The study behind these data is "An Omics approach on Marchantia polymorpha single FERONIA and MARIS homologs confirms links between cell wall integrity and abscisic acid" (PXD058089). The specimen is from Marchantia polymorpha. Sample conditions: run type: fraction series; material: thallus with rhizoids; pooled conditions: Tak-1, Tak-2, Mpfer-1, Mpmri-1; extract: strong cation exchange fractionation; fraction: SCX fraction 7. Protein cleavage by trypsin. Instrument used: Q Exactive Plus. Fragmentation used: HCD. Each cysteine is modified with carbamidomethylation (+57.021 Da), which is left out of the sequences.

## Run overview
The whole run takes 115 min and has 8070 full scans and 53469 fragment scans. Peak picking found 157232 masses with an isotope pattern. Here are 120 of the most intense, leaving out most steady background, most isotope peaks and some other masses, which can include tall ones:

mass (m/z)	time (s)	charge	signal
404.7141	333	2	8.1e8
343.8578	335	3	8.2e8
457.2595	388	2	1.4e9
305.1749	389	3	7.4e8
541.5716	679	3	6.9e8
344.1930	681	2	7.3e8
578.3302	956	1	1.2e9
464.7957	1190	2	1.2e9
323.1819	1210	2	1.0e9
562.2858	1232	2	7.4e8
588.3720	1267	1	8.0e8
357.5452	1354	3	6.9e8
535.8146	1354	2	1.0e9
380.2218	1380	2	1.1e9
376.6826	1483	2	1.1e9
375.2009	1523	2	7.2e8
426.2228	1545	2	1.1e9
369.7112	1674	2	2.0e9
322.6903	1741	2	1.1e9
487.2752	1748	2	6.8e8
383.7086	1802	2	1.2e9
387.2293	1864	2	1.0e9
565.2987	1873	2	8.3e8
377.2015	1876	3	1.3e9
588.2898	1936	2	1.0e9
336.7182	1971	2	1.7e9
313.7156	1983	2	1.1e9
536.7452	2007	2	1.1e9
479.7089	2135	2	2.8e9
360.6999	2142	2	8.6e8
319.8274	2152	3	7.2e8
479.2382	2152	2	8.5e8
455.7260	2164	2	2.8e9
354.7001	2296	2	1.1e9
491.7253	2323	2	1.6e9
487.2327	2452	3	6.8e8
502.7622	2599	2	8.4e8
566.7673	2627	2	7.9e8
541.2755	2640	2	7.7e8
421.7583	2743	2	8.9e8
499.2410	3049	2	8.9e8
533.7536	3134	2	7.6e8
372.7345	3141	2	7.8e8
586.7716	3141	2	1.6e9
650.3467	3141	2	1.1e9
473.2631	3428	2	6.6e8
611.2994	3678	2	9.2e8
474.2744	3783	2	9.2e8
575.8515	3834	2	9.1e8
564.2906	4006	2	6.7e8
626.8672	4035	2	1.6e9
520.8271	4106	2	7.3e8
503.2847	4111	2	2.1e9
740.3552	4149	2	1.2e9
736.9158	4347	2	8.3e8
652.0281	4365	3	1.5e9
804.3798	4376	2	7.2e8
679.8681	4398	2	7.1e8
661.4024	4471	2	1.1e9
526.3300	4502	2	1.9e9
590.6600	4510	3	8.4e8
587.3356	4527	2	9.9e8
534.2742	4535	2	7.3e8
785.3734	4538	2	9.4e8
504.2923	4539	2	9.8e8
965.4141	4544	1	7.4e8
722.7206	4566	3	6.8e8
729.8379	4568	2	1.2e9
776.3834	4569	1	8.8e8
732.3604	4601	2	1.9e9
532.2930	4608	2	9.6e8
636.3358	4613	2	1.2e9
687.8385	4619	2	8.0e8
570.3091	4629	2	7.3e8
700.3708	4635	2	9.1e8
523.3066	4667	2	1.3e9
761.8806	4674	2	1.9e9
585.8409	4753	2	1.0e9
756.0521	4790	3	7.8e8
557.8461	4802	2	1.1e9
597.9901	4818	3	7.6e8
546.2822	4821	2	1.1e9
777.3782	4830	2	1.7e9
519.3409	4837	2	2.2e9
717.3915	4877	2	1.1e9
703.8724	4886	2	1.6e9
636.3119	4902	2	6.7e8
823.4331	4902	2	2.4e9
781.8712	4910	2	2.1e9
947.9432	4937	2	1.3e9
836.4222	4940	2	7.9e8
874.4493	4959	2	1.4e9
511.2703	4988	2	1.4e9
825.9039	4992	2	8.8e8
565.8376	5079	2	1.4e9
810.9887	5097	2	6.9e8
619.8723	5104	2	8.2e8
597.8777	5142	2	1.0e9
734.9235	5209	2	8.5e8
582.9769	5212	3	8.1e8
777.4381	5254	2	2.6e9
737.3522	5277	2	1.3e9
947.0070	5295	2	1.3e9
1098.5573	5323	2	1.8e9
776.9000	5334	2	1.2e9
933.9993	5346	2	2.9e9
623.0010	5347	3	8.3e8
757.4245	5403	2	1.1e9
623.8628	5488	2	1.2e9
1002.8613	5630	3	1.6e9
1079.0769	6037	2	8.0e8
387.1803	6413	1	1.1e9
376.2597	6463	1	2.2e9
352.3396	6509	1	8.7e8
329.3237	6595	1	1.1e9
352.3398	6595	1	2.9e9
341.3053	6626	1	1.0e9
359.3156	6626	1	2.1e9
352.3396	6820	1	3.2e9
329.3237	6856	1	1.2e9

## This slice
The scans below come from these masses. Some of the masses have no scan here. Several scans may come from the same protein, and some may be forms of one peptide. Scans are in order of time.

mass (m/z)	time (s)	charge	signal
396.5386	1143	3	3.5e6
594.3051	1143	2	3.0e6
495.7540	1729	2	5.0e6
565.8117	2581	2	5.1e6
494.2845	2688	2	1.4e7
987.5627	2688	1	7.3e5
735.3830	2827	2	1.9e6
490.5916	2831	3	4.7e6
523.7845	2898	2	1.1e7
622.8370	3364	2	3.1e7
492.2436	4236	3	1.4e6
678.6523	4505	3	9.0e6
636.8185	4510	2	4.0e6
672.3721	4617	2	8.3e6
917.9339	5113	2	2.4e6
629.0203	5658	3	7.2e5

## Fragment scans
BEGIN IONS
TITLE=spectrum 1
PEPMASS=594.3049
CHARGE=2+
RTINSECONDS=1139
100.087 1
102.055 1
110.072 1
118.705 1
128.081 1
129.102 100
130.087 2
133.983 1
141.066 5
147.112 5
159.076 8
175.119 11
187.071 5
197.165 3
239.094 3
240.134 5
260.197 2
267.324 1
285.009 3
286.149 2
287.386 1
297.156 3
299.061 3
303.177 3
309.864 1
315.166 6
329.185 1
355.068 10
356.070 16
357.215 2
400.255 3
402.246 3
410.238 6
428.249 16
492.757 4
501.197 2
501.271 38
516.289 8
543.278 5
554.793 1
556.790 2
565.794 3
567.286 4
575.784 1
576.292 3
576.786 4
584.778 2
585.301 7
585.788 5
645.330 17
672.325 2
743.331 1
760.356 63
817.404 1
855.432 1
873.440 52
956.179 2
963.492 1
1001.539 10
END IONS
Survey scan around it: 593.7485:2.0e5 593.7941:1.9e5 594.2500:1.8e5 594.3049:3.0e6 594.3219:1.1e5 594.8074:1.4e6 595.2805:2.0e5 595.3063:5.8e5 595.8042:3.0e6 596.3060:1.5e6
Match: GEKIDENVQR (confident, 99%)
Source protein: non-specific serine/threonine protein kinase (Mp_1g24460, A0AAF6ATU4)
Peak identities: imm. E (102.06), a2 (159.08), y1 (175.12), b2 (187.07), y2-NH3 (286.15), b3-H2O (297.16), y2 (303.18), b3 (315.17), internal KID (357.22), a4 (400.26), y3 (402.25), b4-H2O (410.24), b4 (428.25), y8-NH3(2+) (492.76), y8(2+) (501.27), y4 (516.29), b5 (543.28), y9-H2O(2+) (556.79), y9(2+) (565.79), precursor-H2O(2+) (585.30), precursor-NH3(2+) (585.79), y5 (645.33), b6 (672.33), y6-NH3 (743.33), y6 (760.36), y7-H2O (855.43), y7 (873.44), y8 (1001.54)

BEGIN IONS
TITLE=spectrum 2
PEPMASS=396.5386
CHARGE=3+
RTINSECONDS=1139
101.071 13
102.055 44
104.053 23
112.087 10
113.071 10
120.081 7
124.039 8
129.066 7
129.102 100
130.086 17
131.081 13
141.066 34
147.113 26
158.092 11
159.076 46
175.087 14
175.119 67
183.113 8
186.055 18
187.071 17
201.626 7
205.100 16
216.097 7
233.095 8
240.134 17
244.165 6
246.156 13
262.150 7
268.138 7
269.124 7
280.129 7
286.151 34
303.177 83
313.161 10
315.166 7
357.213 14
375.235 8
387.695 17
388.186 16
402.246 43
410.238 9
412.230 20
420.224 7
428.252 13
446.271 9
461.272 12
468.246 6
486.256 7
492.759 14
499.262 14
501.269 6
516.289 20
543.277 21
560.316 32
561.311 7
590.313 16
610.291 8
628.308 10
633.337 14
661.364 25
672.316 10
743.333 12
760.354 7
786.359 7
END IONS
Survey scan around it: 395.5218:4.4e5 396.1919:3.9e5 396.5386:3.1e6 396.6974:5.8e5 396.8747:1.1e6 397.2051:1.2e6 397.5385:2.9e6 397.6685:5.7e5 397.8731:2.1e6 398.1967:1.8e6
Same neutral mass as scan 1, at another charge and at about the same time. The peaks in common include that scan's b5, b6, y1, y2, y3, y4, y6 and y8(2+).
Match: GEKIDENVQR (confident, 99%)
Source protein: non-specific serine/threonine protein kinase (Mp_1g24460, A0AAF6ATU4)
Peak identities: imm. Q (101.07), imm. E (102.06), imm. R-NH3 (112.09), y1-NH3 (158.09), a2 (159.08), y1 (175.12), b2 (187.07), y3(2+) (201.63), y2-NH3 (286.15), y2 (303.18), b3 (315.17), internal KID (357.21), y3 (402.25), b4-H2O (410.24), b4 (428.25), internal EKID (486.26), y8-NH3(2+) (492.76), y4-NH3 (499.26), y8(2+) (501.27), y4 (516.29), b5 (543.28), y5-NH3 (628.31), b6 (672.32), y6-NH3 (743.33), y6 (760.35), b7 (786.36)

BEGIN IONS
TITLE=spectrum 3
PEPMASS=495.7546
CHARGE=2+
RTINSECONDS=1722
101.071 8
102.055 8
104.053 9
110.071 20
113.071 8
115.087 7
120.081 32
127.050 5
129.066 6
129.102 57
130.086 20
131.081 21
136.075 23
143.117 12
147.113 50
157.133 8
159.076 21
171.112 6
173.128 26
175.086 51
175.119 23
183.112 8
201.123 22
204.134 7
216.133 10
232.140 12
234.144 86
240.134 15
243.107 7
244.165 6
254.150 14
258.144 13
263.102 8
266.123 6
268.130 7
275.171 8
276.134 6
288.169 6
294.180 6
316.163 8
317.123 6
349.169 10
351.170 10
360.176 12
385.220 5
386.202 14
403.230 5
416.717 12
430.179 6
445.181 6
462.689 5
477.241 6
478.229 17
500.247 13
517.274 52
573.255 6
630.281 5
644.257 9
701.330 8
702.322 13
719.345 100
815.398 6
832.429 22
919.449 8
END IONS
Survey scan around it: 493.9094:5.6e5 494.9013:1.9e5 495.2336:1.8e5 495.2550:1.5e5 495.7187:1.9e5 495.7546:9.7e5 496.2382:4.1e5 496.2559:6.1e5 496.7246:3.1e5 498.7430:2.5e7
Match: ASIRDDWK (leaning, 65%)
Source protein: Major facilitator superfamily (MFS) profile domain-containing protein (AXG93_115s1260, A0A176W5W2), if the peptide is right
Peak identities: y1-H2O (129.10), y1-NH3 (130.09), a2 (131.08), y1 (147.11), b2 (159.08), a3 (244.17), b3-H2O (254.15), y2-NH3 (316.16), y5-H2O(2+) (351.17), y5(2+) (360.18), internal IRD (385.22), y6(2+) (416.72), internal IRDD (500.25), y5-H2O (701.33), y5-NH3 (702.32), y5 (719.35), y6-NH3 (815.40), y6 (832.43)

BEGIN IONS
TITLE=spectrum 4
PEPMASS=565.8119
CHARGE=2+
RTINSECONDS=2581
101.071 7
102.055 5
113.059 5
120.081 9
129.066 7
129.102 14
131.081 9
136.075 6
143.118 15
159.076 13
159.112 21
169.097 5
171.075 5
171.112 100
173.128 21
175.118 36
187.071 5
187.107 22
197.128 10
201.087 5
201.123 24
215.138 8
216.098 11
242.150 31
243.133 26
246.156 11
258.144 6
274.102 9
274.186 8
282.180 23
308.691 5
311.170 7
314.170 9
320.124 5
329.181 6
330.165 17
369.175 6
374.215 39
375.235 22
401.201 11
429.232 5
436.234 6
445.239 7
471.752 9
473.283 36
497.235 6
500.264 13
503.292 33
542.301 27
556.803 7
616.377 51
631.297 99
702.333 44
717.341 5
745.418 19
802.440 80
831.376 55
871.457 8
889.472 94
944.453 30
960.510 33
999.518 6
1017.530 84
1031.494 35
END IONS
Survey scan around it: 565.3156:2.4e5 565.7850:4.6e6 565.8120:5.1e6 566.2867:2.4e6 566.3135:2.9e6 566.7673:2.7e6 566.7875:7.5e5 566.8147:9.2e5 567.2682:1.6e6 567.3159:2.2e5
Match: LGASGELQTVR (confident, 99%)
Source protein: Uncharacterized protein (Mp_1g20650, A0AAF6ASC9)
Peak identities: imm. Q (101.07), imm. E (102.06), internal GA (129.07), internal AS-CO (131.08), a2 (143.12), internal AS (159.08), b2 (171.11), internal TV-CO (173.13), y1 (175.12), internal GE (187.07), internal TV (201.12), internal EL-CO (215.14), internal GAS (216.10), b3 (242.15), internal EL (243.13), internal SGE (274.10), y2 (274.19), y5(2+) (308.69), b4-H2O (311.17), b4 (329.18), y3 (375.24), y8-H2O(2+) (436.23), y8(2+) (445.24), y9-H2O(2+) (471.75), b6-H2O (497.24), y10-H2O(2+) (500.26), y4 (503.29), precursor-H2O(2+) (556.80), y5 (616.38), y6 (745.42), y7 (802.44), y8-H2O (871.46), y8 (889.47), y9 (960.51), y10-H2O (999.52), y10 (1017.53)

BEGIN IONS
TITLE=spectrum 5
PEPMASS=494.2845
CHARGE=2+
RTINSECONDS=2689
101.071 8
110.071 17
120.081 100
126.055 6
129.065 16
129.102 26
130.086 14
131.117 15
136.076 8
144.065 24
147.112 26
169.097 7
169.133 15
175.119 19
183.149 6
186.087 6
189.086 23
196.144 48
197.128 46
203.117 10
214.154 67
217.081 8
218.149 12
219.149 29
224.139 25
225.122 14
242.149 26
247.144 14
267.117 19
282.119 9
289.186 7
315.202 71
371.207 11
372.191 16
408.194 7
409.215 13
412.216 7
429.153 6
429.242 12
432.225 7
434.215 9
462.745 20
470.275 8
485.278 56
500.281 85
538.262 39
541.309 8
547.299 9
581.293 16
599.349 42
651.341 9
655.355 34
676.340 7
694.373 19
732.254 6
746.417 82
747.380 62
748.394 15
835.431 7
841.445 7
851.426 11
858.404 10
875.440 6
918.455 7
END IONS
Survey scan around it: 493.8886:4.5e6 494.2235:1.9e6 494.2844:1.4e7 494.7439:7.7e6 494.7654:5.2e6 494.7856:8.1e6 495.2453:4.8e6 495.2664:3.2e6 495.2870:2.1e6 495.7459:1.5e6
Match: QIFVANPAK (confident, 99%)
Source protein: non-specific serine/threonine protein kinase (Mp_1g24460, A0AAF6ATU4)
Peak identities: a1 (101.07), imm. F (120.08), y1-H2O (129.10), y1-NH3 (130.09), y1 (147.11), internal PA (169.10), internal AN (186.09), a2 (214.15), y2 (218.15), internal FV-CO (219.15), b2-H2O (224.14), b2-NH3 (225.12), b2 (242.15), internal FV (247.14), y3 (315.20), b3-H2O (371.21), b3-NH3 (372.19), y4-NH3 (412.22), y4 (429.24), internal FVAN (432.23), b4-H2O (470.28), precursor-H2O(2+) (485.28), y5 (500.28), b5-H2O (541.31), y6 (599.35), b6-H2O (655.36), y7 (746.42)
Likely interfering peptide: LQAEIQMR/2 at m/z 494.77, with y1 (175.12), y3 (434.22), y4 (547.30), y5 (676.34), y6 (747.38), y7 (875.44)

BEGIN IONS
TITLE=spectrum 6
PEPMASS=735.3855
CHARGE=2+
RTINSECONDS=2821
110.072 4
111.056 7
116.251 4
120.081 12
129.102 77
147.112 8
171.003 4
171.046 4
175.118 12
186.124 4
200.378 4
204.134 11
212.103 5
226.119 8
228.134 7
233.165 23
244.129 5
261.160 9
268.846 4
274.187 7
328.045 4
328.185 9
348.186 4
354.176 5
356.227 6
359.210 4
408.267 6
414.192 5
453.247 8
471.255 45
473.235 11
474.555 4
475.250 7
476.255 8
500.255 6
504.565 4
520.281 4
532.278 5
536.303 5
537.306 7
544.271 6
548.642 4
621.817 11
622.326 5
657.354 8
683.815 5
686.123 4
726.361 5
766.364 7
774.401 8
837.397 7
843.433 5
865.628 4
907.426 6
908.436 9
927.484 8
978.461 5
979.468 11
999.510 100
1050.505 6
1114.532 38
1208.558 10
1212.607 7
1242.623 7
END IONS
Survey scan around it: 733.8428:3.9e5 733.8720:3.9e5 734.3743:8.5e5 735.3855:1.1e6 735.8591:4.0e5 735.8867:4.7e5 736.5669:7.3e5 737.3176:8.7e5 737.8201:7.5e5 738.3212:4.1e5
Match: GGLKDPQLEEEVR (confident, 99%)
Source protein: Uncharacterized protein (AXG93_3040s1270, A0A176VZU1)
Peak identities: y1 (175.12), internal PQ (226.12), b3 (228.13), internal KD (244.13), y2 (274.19), b4 (356.23), b5-H2O (453.25), b5 (471.26), y8(2+) (500.26), y4 (532.28), y10(2+) (621.82), y6 (774.40), y8 (999.51), b10-NH3 (1050.51), y9 (1114.53), y10 (1242.62)

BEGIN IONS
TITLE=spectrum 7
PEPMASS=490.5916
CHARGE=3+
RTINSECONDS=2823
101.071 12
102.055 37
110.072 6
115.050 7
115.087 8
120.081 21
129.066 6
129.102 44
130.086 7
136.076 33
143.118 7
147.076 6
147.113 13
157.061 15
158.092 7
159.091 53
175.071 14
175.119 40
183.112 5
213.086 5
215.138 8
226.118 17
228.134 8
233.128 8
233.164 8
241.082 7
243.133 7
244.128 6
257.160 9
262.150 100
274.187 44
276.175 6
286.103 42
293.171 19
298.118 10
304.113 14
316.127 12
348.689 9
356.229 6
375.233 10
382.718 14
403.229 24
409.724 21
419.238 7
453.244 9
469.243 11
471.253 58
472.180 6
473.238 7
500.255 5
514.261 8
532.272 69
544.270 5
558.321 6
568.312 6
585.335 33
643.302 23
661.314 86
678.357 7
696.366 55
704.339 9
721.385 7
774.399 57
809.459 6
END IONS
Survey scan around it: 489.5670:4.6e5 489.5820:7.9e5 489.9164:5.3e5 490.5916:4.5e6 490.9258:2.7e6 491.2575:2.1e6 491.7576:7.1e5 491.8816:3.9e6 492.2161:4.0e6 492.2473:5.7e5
Same neutral mass as scan 6, in a different charge state and at about the same time. The peaks in common include that scan's b3, b4, b5, y1, y2, y4, y6 and y8(2+).
Match: GGLKDPQLEEEVR (confident, 99%)
Source protein: Uncharacterized protein (AXG93_3040s1270, A0A176VZU1)
Peak identities: imm. Q (101.07), imm. E (102.06), b2 (115.05), y1-NH3 (158.09), y1 (175.12), internal DP (213.09), internal LE-CO (215.14), internal PQ (226.12), b3 (228.13), internal LE (243.13), internal KD (244.13), y2-NH3 (257.16), y2 (274.19), b7(2+) (348.69), b4 (356.23), y3 (403.23), b5-H2O (453.24), internal KDPQ (469.24), b5 (471.25), y8(2+) (500.26), y4-H2O (514.26), y4 (532.27), b6 (568.31), y5-H2O (643.30), y5 (661.31), y11(2+) (678.36), b7 (696.37), y6 (774.40)

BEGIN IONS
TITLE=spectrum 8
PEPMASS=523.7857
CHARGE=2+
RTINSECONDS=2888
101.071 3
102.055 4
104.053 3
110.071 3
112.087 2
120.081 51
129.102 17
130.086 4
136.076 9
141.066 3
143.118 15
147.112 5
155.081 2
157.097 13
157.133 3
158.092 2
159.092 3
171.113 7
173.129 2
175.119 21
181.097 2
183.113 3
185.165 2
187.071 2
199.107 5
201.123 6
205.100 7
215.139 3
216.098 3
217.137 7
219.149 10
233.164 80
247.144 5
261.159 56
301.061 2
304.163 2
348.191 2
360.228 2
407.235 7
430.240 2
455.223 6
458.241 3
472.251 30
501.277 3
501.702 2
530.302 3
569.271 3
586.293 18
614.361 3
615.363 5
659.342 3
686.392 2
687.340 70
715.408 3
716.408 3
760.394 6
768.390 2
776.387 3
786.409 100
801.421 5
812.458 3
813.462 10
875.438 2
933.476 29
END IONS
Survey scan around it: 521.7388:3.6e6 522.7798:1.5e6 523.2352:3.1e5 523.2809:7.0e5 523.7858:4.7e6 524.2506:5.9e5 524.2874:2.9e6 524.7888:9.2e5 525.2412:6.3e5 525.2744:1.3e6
Match: IFVTNPAER (confident, 99%)
Source protein: a variant or close relative of non-specific serine/threonine protein kinase (Mp_1g24460, A0AAF6ATU4)
Peak identities: imm. E (102.06), imm. R-NH3 (112.09), imm. F (120.08), y1-NH3 (158.09), internal VT-CO (173.13), y1 (175.12), internal VT-H2O (183.11), internal VT (201.12), internal TN (216.10), internal FV-CO (219.15), a2 (233.16), internal FV (247.14), b2 (261.16), y2 (304.16), internal FVT (348.19), b3 (360.23), y4-NH3 (455.22), y8-H2O(2+) (458.24), y4 (472.25), y5-NH3 (569.27), y5 (586.29), y6 (687.34), y7 (786.41), y8 (933.48)

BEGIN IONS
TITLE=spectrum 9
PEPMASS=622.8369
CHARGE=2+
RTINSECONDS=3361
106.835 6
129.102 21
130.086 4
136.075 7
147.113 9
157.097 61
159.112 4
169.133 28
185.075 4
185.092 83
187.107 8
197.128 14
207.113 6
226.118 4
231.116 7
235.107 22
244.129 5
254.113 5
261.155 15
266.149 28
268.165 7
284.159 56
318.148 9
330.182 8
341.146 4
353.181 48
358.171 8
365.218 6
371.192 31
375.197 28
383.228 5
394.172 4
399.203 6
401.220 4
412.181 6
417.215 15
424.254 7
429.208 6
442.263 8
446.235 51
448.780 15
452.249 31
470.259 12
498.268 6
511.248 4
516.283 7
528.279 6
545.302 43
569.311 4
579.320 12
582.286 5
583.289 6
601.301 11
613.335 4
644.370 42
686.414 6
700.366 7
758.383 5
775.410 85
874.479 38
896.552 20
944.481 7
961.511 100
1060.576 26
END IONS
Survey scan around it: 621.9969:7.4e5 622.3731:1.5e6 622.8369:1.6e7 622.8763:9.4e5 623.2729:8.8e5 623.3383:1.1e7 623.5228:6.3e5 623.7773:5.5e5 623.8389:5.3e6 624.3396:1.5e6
Match: SPVSVMVVANNK (confident, 99%)
Source protein: Uncharacterized protein (AXG93_4804s1090, A0A176VM50)
Peak identities: y1-H2O (129.10), y1-NH3 (130.09), y1 (147.11), a2 (157.10), internal VS-CO (159.11), internal PV-CO (169.13), b2 (185.09), internal VS (187.11), internal PV (197.13), internal VM (231.12), y2-NH3 (244.13), y2 (261.16), b3-H2O (266.15), b3 (284.16), internal SVM (318.15), internal VMV (330.18), b4-H2O (353.18), y3-NH3 (358.17), b4 (371.19), y3 (375.20), internal PVSV (383.23), internal MVVA (401.22), internal VSVM (417.22), y4-NH3 (429.21), a5 (442.26), y4 (446.24), b5-H2O (452.25), b5 (470.26), y5-NH3 (528.28), y5 (545.30), y11(2+) (579.32), b6-H2O (583.29), b6 (601.30), internal PVSVMV (613.34), y6 (644.37), b7 (700.37), y7-NH3 (758.38), y7 (775.41), y8 (874.48), y9-NH3 (944.48), y9 (961.51), y10 (1060.58)

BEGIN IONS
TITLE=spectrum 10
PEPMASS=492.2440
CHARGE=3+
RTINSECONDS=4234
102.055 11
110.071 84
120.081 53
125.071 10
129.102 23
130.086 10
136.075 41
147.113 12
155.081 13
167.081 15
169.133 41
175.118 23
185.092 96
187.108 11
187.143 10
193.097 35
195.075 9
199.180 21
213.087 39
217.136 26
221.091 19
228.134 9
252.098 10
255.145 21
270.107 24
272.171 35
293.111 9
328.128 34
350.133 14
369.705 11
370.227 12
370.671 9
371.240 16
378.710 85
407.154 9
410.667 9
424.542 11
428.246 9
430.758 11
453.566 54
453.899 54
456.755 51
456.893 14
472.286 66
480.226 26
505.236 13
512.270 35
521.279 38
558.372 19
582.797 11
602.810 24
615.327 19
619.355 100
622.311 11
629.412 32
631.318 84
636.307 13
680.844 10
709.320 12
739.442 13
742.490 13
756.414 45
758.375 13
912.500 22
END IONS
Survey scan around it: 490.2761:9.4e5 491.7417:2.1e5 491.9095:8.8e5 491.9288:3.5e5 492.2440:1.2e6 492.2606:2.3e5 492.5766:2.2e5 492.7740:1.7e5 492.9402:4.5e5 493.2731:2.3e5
Match: DPGYEGVHFTVPR with an M+1 precursor (confident, 99%)
Source protein: Sodium/hydrogen exchanger (AXG93_2646s1200, A0A176W4R3)
Peak identities: imm. E (102.06), imm. H (110.07), imm. F (120.08), imm. Y (136.08), internal PG (155.08), y1 (175.12), a2 (185.09), internal GY-CO (193.10), b2-H2O (195.08), b2 (213.09), internal GY (221.09), y4-NH3(2+) (228.13), b3-H2O (252.10), y2-NH3 (255.15), b3 (270.11), y2 (272.17), internal YE (293.11), internal GYE (350.13), y6-H2O(2+) (369.71), y3 (371.24), y6(2+) (378.71), internal GYEG (407.15), y7(2+) (428.25), y12(3+) (453.57), y12(3+) M+1 (453.90), y8(2+) (456.76), y4 (472.29), y9-H2O(2+) (512.27), y9(2+) (521.28), y10(2+) (602.81), y5 (619.36), y11-H2O(2+) (622.31), y11(2+) (631.32), y6 (756.41), y8 (912.50)

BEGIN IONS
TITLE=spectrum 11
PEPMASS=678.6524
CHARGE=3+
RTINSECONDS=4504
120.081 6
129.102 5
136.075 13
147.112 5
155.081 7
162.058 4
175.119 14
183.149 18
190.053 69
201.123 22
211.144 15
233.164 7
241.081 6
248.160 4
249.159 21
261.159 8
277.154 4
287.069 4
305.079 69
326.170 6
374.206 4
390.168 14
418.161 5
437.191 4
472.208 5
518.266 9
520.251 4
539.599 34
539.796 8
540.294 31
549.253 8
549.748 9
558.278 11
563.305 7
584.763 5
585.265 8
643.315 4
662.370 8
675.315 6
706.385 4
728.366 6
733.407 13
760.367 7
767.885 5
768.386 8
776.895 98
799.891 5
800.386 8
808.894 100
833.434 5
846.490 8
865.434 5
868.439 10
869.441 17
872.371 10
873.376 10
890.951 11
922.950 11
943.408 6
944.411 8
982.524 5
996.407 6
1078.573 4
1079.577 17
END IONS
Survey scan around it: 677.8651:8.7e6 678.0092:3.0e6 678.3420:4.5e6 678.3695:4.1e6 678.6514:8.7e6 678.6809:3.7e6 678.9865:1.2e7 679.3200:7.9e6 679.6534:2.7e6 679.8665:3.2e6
Match: [+42.0106]-M[+15.9949]DIPGLHDM[+15.9949]DRYELVR (fairly confident, 90%)
Source protein: non-specific serine/threonine protein kinase (Mp_1g24460, A0AAF6ATU4)
Peak identities: imm. Y (136.08), a1 (162.06), y1 (175.12), b1 (190.05), b2-CH4SO (241.08), b2-H2O (287.07), b2 (305.08), internal DIP (326.17), a3 (390.17), b3 (418.16), internal PGLHD (520.25), y13(3+) (539.60), y10-CH4SO(2+) (643.32), y10(2+) (675.32), y12-CH4SO(2+) (728.37), y12(2+) (760.37), y13-CH4SO(2+) (776.90), y13-H2O(2+) (799.89), y13-NH3(2+) (800.39), y13(2+) (808.89), y14-CH4SO(2+) (833.43), y14(2+) (865.43), b14-NH3(2+) (872.37), y15-CH4SO(2+) (890.95), y15(2+) (922.95)

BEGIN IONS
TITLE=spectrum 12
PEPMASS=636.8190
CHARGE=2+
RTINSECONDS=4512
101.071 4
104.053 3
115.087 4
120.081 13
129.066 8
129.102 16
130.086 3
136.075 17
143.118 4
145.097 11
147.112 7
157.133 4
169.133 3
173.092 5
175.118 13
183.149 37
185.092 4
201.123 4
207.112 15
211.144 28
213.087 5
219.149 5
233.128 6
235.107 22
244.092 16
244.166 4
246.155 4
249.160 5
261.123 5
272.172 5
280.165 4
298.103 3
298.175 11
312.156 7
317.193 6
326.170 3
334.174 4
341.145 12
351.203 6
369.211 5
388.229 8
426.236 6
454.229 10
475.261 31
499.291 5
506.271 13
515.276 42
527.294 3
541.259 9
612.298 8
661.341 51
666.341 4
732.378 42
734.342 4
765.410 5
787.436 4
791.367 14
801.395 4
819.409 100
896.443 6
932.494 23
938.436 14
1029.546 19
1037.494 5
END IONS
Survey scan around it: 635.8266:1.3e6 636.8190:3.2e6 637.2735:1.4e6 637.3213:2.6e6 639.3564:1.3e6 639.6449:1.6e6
Match: AGDPLSAWSAAAR (confident, 99%)
Source protein: Uncharacterized protein (AXG93_3040s1270, A0A176VZU1)
Peak identities: a2 (101.07), b2 (129.07), y1 (175.12), internal PL-CO (183.15), internal DP-CO (185.09), internal LS (201.12), internal PL (211.14), internal DP (213.09), b3 (244.09), y2 (246.16), internal PLS-H2O (280.17), internal PLS (298.18), y3 (317.19), internal DPL (326.17), b4 (341.15), internal PLSA (369.21), y4 (388.23), a5 (426.24), b5 (454.23), y5 (475.26), y10-H2O(2+) (506.27), y10(2+) (515.28), b6 (541.26), b7 (612.30), y6 (661.34), y7 (732.38), y8-H2O (801.40), y8 (819.41), y9 (932.49), b10-H2O (938.44), y10 (1029.55)

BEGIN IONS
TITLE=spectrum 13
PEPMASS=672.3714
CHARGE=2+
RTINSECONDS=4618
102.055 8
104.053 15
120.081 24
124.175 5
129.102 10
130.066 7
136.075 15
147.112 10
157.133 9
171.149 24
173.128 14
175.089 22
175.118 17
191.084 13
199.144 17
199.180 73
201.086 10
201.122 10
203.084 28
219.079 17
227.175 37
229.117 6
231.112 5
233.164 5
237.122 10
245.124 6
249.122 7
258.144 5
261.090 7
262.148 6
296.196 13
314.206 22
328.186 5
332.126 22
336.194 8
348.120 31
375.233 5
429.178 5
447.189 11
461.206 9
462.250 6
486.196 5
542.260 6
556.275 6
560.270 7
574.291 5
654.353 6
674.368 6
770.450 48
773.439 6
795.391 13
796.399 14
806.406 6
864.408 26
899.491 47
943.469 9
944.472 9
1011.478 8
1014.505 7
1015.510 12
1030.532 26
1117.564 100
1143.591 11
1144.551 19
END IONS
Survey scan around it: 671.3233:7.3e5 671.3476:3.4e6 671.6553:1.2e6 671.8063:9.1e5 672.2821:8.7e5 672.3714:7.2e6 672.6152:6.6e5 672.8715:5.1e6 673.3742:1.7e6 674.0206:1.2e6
Match: LLSMEVPAQISR (confident, 99%)
Source protein: Uncharacterized protein (AXG93_3040s1270, A0A176VZU1)
Peak identities: imm. E (102.06), imm. M (104.05), internal LS-CO (173.13), y1 (175.12), internal SM-CO (191.08), a2 (199.18), internal LS (201.12), internal SM (219.08), b2 (227.18), internal EV (229.12), y2-NH3 (245.12), internal ME (261.09), y2 (262.15), b3-H2O (296.20), b3 (314.21), y6(2+) (336.19), internal SME (348.12), y3 (375.23), internal SMEV (447.19), internal LSME (461.21), b5-H2O (556.28), b5 (574.29), y6-NH3 (654.35), y7 (770.45), y8 (899.49), y9 (1030.53), y10 (1117.56)

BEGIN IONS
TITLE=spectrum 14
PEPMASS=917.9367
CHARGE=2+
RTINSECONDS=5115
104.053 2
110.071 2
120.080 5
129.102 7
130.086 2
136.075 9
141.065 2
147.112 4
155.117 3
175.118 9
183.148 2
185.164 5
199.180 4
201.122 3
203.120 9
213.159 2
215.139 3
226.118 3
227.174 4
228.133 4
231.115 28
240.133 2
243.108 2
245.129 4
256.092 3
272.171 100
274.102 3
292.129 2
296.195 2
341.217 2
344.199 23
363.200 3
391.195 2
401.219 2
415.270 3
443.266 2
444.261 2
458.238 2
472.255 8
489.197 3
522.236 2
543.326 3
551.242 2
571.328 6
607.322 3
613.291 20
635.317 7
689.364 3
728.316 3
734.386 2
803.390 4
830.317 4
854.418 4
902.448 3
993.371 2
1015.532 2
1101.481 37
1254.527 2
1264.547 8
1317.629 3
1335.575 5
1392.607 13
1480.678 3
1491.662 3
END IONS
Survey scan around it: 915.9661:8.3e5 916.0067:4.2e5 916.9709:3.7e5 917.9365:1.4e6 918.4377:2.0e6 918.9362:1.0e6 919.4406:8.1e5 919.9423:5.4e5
Match: VMLVGAYPFEDPEDPR (confident, 99%)
Source protein: non-specific serine/threonine protein kinase (Mp_1g24460, A0AAF6ATU4)
Peak identities: imm. M (104.05), imm. F (120.08), imm. Y (136.08), y1 (175.12), internal LV-CO (185.16), a2 (203.12), internal LV (213.16), internal VGA (228.13), b2 (231.12), internal ML (245.13), y2 (272.17), internal GAY (292.13), internal LVGA (341.22), b3 (344.20), internal VGAY (391.20), internal MLVG (401.22), a4 (415.27), b4 (443.27), internal PFED (489.20), a6 (543.33), y9(2+) (551.24), b6 (571.33), y5 (613.29), y6 (728.32), b7 (734.39), y9 (1101.48), y10 (1264.55), y11 (1335.58), y12 (1392.61), y13 (1491.66)

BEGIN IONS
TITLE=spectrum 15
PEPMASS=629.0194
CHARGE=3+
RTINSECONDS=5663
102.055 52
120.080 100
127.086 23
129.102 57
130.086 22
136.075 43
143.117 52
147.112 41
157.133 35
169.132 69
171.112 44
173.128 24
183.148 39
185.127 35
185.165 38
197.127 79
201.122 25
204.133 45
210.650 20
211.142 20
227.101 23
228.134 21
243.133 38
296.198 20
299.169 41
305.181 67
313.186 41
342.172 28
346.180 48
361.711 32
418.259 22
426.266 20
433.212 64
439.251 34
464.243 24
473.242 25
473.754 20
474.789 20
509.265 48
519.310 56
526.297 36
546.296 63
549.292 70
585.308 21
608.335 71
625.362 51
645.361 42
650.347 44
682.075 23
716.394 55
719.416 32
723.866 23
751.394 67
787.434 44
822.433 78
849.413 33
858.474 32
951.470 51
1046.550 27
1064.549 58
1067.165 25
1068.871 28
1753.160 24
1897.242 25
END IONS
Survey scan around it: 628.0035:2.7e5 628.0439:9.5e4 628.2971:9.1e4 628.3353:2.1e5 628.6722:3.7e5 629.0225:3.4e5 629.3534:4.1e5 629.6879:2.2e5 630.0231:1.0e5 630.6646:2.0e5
Match: LANAGVVPVLEATMTLTGK (confident, 99%)
Source protein: Uncharacterized protein (AXG93_3040s1270, A0A176VZU1)
Peak identities: imm. E (102.06), y1-H2O (129.10), y1-NH3 (130.09), y1 (147.11), a2 (157.13), b2 (185.13), y4-NH3(2+) (201.12), y2 (204.13), internal AGV (228.13), b3 (299.17), y3 (305.18), internal NAGV (342.17), y4 (418.26), internal PVLE (439.25), b6-NH3 (509.27), y5 (519.31), b6 (526.30), b7-NH3 (608.34), b7 (625.36), y6 (650.35), y7 (751.39), y8 (822.43), y9 (951.47), y10-H2O (1046.55), y10 (1064.55)

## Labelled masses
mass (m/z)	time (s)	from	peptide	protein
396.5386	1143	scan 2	GEKIDENVQR	non-specific serine/threonine protein kinase (A0AAF6ATU4)
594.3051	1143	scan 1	GEKIDENVQR	non-specific serine/threonine protein kinase (A0AAF6ATU4)
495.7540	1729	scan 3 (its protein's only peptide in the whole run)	ASIRDDWK (uncertain)	Major facilitator superfamily (MFS) profile domain-containing protein (A0A176W5W2), if the peptide is right (rests on one peptide)
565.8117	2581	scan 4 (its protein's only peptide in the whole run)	LGASGELQTVR	Uncharacterized protein (A0AAF6ASC9) (rests on one peptide)
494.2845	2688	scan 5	QIFVANPAK	non-specific serine/threonine protein kinase (A0AAF6ATU4)
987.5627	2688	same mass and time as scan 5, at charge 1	QIFVANPAK	non-specific serine/threonine protein kinase (A0AAF6ATU4)
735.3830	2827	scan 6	GGLKDPQLEEEVR	Uncharacterized protein (A0A176VZU1)
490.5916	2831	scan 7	GGLKDPQLEEEVR	Uncharacterized protein (A0A176VZU1)
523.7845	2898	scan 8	IFVTNPAER	a variant or close relative of non-specific serine/threonine protein kinase (A0AAF6ATU4)
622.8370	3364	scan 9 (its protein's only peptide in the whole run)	SPVSVMVVANNK	Uncharacterized protein (A0A176VM50) (rests on one peptide)
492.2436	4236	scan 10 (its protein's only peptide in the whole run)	DPGYEGVHFTVPR with an M+1 precursor	Sodium/hydrogen exchanger (A0A176W4R3) (rests on one peptide)
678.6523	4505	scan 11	[+42.0106]-M[+15.9949]DIPGLHDM[+15.9949]DRYELVR	non-specific serine/threonine protein kinase (A0AAF6ATU4)
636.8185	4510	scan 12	AGDPLSAWSAAAR	Uncharacterized protein (A0A176VZU1)
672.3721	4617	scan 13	LLSMEVPAQISR	Uncharacterized protein (A0A176VZU1)
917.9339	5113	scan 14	VMLVGAYPFEDPEDPR	non-specific serine/threonine protein kinase (A0AAF6ATU4)
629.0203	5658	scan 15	LANAGVVPVLEATMTLTGK	Uncharacterized protein (A0A176VZU1)

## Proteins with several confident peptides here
- Scans 1, 2, 5, 8, 11 and 14: 5 peptides of non-specific serine/threonine protein kinase (Mp_1g24460, A0AAF6ATU4) or of its close relatives.
- Scans 6, 7, 12, 13 and 15: 4 peptides of Uncharacterized protein (AXG93_3040s1270, A0A176VZU1). These scans cover residues 270-282, 457-469, 712-730 and 843-854 of its 1208 residues.